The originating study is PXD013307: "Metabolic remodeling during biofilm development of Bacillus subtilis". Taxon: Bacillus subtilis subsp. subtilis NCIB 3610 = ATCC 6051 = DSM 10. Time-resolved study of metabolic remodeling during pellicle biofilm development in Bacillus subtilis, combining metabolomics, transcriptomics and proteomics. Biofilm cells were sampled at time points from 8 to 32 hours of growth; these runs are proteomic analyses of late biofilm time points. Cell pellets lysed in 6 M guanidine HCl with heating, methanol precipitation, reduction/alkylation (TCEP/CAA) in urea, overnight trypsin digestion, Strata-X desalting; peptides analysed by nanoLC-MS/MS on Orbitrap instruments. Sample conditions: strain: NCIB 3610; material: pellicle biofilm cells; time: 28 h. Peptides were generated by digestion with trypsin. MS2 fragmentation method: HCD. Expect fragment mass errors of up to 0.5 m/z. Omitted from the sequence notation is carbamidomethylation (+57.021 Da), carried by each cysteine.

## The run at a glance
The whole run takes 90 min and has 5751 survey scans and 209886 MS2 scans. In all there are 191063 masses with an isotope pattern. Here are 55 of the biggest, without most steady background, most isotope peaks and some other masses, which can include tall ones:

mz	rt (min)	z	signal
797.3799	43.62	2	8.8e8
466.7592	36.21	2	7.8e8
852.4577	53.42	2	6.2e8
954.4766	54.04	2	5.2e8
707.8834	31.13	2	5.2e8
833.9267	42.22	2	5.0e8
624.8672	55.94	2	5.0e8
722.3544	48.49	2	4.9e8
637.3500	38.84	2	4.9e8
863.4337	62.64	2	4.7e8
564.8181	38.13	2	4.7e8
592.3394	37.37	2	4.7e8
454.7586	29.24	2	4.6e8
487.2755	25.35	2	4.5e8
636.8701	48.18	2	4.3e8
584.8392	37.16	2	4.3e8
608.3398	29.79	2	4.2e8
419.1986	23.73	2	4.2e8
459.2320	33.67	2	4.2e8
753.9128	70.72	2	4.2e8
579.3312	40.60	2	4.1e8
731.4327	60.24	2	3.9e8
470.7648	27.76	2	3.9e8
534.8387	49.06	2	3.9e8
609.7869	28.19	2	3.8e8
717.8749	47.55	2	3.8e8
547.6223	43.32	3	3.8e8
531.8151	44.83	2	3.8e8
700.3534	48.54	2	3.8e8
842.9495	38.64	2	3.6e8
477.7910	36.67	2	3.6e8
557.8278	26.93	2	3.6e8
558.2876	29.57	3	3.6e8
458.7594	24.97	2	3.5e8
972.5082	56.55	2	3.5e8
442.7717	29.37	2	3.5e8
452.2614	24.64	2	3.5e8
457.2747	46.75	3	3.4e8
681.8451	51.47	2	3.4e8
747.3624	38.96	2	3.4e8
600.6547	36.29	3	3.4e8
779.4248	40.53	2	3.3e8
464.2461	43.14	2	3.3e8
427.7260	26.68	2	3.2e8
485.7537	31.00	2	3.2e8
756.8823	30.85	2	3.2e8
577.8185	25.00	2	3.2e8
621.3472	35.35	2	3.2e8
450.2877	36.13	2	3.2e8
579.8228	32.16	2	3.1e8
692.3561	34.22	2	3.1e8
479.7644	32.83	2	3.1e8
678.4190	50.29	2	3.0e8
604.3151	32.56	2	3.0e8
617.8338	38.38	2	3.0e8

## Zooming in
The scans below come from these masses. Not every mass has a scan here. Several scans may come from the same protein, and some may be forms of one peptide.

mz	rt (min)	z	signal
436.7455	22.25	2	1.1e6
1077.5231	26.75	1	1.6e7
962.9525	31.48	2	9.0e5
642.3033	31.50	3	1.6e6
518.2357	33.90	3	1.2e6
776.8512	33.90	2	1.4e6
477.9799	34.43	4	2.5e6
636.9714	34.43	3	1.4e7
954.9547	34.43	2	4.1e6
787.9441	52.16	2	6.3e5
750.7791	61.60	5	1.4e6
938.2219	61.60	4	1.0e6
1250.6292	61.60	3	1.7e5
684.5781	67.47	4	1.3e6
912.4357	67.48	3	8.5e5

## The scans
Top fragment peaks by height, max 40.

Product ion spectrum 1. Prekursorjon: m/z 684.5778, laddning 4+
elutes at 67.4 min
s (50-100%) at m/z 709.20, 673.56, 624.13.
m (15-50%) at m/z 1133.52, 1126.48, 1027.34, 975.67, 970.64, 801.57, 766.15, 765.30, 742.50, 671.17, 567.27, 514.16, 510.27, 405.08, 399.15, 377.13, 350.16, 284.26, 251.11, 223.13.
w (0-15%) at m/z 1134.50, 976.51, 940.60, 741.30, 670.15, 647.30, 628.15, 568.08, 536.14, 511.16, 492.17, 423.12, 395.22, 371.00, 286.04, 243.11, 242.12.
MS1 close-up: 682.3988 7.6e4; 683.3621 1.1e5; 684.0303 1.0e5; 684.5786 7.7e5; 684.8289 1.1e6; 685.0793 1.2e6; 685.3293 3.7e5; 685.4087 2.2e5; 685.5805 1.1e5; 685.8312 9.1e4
Candidates: {"GDSYISYADYAIAVLDELEHPEHK": "90%"}
Fragment assignments:
b3-H2O: 242.12
y2: 284.26
y3-H2O or a4: 395.22
b4-H2O: 405.08
b4: 423.12
y4-H2O: 492.17
y4: 510.27
y4 M+1: 511.16
b5: 536.14
y9^2+: 567.27
y10^2+: 624.13
y5: 647.30
y11^2+: 673.56
y12^2+: 709.20
y13^2+: 765.30
y17^2+: 975.67
y9: 1133.52
y9 M+1: 1134.50

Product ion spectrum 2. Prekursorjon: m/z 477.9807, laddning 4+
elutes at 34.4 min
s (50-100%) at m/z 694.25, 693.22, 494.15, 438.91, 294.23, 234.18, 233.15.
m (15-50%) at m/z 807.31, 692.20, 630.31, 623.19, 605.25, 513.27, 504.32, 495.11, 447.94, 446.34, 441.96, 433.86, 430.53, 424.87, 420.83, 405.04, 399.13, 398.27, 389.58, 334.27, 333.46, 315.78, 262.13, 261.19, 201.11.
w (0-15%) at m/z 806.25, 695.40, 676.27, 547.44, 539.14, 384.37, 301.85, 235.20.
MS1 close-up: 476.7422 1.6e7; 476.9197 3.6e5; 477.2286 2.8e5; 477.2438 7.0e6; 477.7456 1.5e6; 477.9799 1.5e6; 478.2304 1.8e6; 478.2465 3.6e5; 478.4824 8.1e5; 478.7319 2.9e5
Candidates: {"EVKPGHFVMCTEAEFK": "90%"}
Fragment assignments:
a2: 201.11
y2: 294.23
b7^2+: 398.27
y3-H2O: 405.04
b8-H2O^2+: 438.91
b8^2+: 447.94
y4: 494.15
y4 M+1: 495.11
b9-H2O^2+: 504.32
b9^2+: 513.27
y5-H2O: 605.25
y5: 623.19
b6-H2O: 630.31

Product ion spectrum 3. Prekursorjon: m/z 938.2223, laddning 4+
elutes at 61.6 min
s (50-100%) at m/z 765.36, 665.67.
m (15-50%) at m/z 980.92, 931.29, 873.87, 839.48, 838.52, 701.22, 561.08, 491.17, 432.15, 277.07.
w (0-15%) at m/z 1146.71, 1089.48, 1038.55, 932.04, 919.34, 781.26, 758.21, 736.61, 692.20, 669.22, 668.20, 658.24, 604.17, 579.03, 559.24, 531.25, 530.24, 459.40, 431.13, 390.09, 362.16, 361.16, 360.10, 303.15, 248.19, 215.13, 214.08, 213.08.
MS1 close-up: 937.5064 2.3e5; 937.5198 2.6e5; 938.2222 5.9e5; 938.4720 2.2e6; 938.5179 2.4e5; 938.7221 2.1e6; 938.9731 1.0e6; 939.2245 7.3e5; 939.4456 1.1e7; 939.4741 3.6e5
Candidates: {"DVFELTAEDIKPFDAVVNAFGAAPGQEHLHVEAGR": "99%"}
Fragment assignments:
y2-H2O: 214.08
b2 or y2-NH3: 215.13
y3: 303.15
b3: 362.16
y4: 432.15
b4: 491.17
y5: 531.25
b5: 604.17
y12^2+: 665.67
y6: 668.20
y6 M+1: 669.22
y13^2+: 701.22
y14^2+: 736.61
y15^2+: 765.36
y7: 781.26
y16^2+: 838.52
y17^2+: 873.87
y18^2+: 931.29
y19^2+: 980.92

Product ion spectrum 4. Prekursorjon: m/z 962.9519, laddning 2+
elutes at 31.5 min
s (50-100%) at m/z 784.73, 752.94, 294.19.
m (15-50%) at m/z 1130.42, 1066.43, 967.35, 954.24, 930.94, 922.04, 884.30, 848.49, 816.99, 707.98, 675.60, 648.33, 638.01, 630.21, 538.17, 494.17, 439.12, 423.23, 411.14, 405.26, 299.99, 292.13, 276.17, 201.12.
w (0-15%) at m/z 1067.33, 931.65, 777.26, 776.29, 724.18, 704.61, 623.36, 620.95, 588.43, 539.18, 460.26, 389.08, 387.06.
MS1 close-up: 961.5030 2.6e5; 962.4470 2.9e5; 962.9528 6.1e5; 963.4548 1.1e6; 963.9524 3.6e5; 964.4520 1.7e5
Compared with scan 2, this peptide measures about 16.00 Da heavier. Recurring here: scan 2's y2, y4 and y5.
Candidates: {"EVKPGHFVM[+15.9949]CTEAEFK": "99%"}
Fragment assignments:
a2: 201.12
y2-H2O: 276.17
y2: 294.19
y3-H2O: 405.26
y3: 423.23
y4: 494.17
y5: 623.36
b6-H2O or y10-H2O^2+: 630.21
b6: 648.33
y11^2+: 707.98
y6: 724.18
y13^2+: 784.73
y7: 884.30
precursor-H2O^2+: 954.24
y9: 1130.42

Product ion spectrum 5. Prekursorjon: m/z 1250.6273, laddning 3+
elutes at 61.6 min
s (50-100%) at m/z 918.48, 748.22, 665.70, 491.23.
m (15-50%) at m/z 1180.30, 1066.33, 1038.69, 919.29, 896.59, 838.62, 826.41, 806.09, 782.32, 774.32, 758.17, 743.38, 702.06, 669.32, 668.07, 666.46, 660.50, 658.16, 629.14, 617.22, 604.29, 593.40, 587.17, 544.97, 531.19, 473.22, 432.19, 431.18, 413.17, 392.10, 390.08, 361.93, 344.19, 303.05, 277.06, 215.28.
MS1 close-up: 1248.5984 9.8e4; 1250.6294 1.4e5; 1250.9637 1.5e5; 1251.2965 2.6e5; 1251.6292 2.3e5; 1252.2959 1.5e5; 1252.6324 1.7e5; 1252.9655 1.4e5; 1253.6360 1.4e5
The same neutral mass as scan 3, in a different charge state and at about the same time. Shared peaks include that scan's b3, b4, b5, y3, y4, y5 and y16^2+.
Candidates: {"DVFELTAEDIKPFDAVVNAFGAAPGQEHLHVEAGR": "90%"}
Fragment assignments:
b2: 215.28
y3: 303.05
b3-H2O: 344.19
b3: 361.93
y4: 432.19
b4-H2O: 473.22
b4: 491.23
y5: 531.19
b5: 604.29
y16^2+: 838.62
y8: 918.48
y8 M+1: 919.29

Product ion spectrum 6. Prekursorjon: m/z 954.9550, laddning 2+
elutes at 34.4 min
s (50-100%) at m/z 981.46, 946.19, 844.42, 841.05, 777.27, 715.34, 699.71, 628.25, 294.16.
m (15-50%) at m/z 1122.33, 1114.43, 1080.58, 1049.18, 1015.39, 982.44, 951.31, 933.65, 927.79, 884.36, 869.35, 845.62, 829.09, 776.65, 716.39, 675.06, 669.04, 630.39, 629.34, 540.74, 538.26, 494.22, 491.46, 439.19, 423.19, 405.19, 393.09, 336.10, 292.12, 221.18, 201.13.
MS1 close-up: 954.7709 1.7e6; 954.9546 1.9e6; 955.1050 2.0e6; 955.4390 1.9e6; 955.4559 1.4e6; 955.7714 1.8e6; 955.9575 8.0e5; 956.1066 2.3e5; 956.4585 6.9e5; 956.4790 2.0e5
Compared with scan 4, the neutral mass is about 15.99 Da lighter. Recurring here: that scan's y2, y3, y4 and y7. Moved by the same mass, divided by the ion's charge: scan 4's y9 to 1114.43, y11^2+ to 699.71.
Candidates: {"EVKPGHFVMCTEAEFK": "99%"}
Fragment assignments:
a2: 201.13
y2: 294.16
y3-H2O: 405.19
y3: 423.19
y4: 494.22
b6-H2O: 630.39
y11^2+: 699.71
y13^2+ or b7-H2O: 777.27
y14^2+: 841.05
y7: 884.36
precursor-H2O^2+: 946.19
y8: 1015.39
y9: 1114.43

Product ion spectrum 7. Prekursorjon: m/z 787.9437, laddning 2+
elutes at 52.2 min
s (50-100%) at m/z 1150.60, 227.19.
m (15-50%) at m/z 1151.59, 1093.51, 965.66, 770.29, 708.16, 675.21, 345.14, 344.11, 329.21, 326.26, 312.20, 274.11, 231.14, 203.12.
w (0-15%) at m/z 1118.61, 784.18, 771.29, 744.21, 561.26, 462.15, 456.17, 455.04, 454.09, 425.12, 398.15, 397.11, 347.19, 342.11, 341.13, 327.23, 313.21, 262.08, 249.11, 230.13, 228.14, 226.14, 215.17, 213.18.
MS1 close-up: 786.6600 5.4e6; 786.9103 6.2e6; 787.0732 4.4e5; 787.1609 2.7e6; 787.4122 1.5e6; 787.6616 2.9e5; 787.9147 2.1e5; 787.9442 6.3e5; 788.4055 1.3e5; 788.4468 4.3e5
Candidates: {"LLVVGGAGSLFVDEAK": "99%"}
Fragment assignments:
b2: 227.19
b3: 326.26
y3-H2O: 329.21
y3: 347.19
y4: 462.15
y5: 561.26
y11: 1093.51
y12: 1150.60
y12 M+1: 1151.59

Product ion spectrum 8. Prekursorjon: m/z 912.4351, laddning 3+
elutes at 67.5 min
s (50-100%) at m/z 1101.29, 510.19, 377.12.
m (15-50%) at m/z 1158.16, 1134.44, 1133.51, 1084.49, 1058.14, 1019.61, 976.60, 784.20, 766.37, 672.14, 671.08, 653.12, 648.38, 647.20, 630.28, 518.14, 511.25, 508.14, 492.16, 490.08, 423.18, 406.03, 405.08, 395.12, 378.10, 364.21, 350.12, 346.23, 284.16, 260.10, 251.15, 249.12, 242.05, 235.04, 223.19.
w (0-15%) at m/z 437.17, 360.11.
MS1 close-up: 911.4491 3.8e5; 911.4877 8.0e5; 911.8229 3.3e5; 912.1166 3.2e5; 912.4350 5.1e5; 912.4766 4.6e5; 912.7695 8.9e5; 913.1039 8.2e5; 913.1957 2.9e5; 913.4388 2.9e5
Same neutral mass as scan 1, at another charge and at about the same time. Shared peaks include scan 1's b4, y2, y4, y5 and y9.
Candidates: {"GDSYISYADYAIAVLDELEHPEHK": "90%"}
Fragment assignments:
b3-H2O: 242.05
b3: 260.10
y2: 284.16
a4 or y3-H2O: 395.12
b4-H2O: 405.08
b4: 423.18
y4-H2O: 492.16
y4: 510.19
b5-H2O: 518.14
y5-NH3: 630.28
y5: 647.20
y9: 1133.51
y9 M+1: 1134.44

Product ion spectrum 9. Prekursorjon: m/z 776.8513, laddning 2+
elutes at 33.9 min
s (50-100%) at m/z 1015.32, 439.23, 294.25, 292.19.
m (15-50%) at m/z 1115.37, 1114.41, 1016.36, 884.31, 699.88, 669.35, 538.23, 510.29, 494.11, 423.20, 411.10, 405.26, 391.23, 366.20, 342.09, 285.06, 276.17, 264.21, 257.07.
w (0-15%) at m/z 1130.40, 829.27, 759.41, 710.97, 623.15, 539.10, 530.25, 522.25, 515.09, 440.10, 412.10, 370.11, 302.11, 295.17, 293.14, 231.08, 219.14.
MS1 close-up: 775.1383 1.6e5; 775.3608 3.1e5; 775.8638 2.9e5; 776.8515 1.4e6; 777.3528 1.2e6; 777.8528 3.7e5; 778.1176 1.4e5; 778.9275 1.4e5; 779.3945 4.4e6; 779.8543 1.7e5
Relative to scan 2, this peptide measures about 356.21 Da lighter. Recurring here: that scan's y2, y4 and y5.
Candidates: {"PGHFVMCTEAEFK": "99%"}
Fragment assignments:
a3: 264.21
y2-H2O: 276.17
b3: 292.19
y2: 294.25
y3-H2O: 405.26
a4: 411.10
y3: 423.20
b4: 439.23
b4 M+1: 440.10
y4: 494.11
a5: 510.29
b9^2+: 530.25
b5: 538.23
b5 M+1: 539.10
y5: 623.15
b6: 669.35
y11^2+: 699.88
b7: 829.27
y7: 884.31
y8: 1015.32
y8 M+1: 1016.36
y9: 1114.41
y9 M+1: 1115.37
b10: 1130.40

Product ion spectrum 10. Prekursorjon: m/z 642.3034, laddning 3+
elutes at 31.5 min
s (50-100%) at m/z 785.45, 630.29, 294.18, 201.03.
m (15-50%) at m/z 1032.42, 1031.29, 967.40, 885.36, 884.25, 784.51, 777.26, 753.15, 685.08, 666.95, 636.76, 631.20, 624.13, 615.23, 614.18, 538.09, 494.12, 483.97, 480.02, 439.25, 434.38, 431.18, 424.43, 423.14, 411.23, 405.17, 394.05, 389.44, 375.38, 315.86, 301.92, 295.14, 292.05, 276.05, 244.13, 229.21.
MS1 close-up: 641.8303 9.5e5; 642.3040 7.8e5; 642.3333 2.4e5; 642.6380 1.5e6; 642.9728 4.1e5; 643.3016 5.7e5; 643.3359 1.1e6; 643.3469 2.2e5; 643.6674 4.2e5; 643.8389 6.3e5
Same neutral mass as scan 4, in a different charge state and at about the same time. The peaks in common include scan 4's y2, y3, y4 and y7.
Candidates: {"EVKPGHFVM[+15.9949]CTEAEFK": "90%"}
Fragment assignments:
a2: 201.03
b2: 229.21
y2-H2O: 276.05
y2: 294.18
y3-H2O: 405.17
y3: 423.14
y4: 494.12
b6-H2O or y10-H2O^2+: 630.29
b7-H2O: 777.26
y7: 884.25
y8: 1031.29
y8 M+1: 1032.42

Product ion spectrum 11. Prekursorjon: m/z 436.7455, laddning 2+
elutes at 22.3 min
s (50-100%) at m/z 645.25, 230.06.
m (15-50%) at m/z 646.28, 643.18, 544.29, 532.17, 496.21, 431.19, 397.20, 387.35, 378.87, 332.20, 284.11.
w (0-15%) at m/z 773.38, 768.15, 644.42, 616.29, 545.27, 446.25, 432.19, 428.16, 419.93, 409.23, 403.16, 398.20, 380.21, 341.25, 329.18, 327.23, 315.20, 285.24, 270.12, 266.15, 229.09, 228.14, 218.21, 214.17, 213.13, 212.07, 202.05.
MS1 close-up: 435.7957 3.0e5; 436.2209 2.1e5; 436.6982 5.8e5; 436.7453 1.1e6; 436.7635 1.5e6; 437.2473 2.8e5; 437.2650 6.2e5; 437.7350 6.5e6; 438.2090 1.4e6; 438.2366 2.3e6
Candidates: {"DNVIVNAK": "99%"}
Fragment assignments:
a2: 202.05
b2-H2O: 212.07
b2-NH3: 213.13
y2: 218.21
b2: 230.06
y3-NH3: 315.20
b3: 329.18
y3: 332.20
y4: 431.19
y4 M+1: 432.19
y5: 544.29
y5 M+1: 545.27
y6: 643.18

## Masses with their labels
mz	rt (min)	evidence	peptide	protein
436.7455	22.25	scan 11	DNVIVNAK	ywnB
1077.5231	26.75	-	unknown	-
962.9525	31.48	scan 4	EVKPGHFVM[+15.9949]CTEAEFK	oppF
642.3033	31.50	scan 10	EVKPGHFVM[+15.9949]CTEAEFK	oppF
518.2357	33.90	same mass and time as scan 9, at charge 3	PGHFVMCTEAEFK	oppF
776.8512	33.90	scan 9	PGHFVMCTEAEFK	oppF
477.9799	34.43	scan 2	EVKPGHFVMCTEAEFK	oppF
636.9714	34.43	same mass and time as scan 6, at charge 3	EVKPGHFVMCTEAEFK	oppF
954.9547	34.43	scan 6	EVKPGHFVMCTEAEFK	oppF
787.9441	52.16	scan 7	LLVVGGAGSLFVDEAK	ywnB
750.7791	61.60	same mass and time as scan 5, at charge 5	DVFELTAEDIKPFDAVVNAFGAAPGQEHLHVEAGR	ywnB
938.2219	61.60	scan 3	DVFELTAEDIKPFDAVVNAFGAAPGQEHLHVEAGR	ywnB
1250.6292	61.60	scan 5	DVFELTAEDIKPFDAVVNAFGAAPGQEHLHVEAGR	ywnB
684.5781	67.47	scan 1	GDSYISYADYAIAVLDELEHPEHK	ywnB
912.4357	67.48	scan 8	GDSYISYADYAIAVLDELEHPEHK	ywnB

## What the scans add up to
- Scans 1, 3, 5, 7, 8 and 11: 4 peptides of Uncharacterized protein YwnB (ywnB, P71037). These scans cover residues 48-82, 96-111 and 171-202 of its 213 residues.
- Scans 2, 4, 6, 9 and 10: 2 peptides of Oligopeptide transport ATP-binding protein OppF (oppF, P24137). These scans cover residues 287-302 of its 305 residues.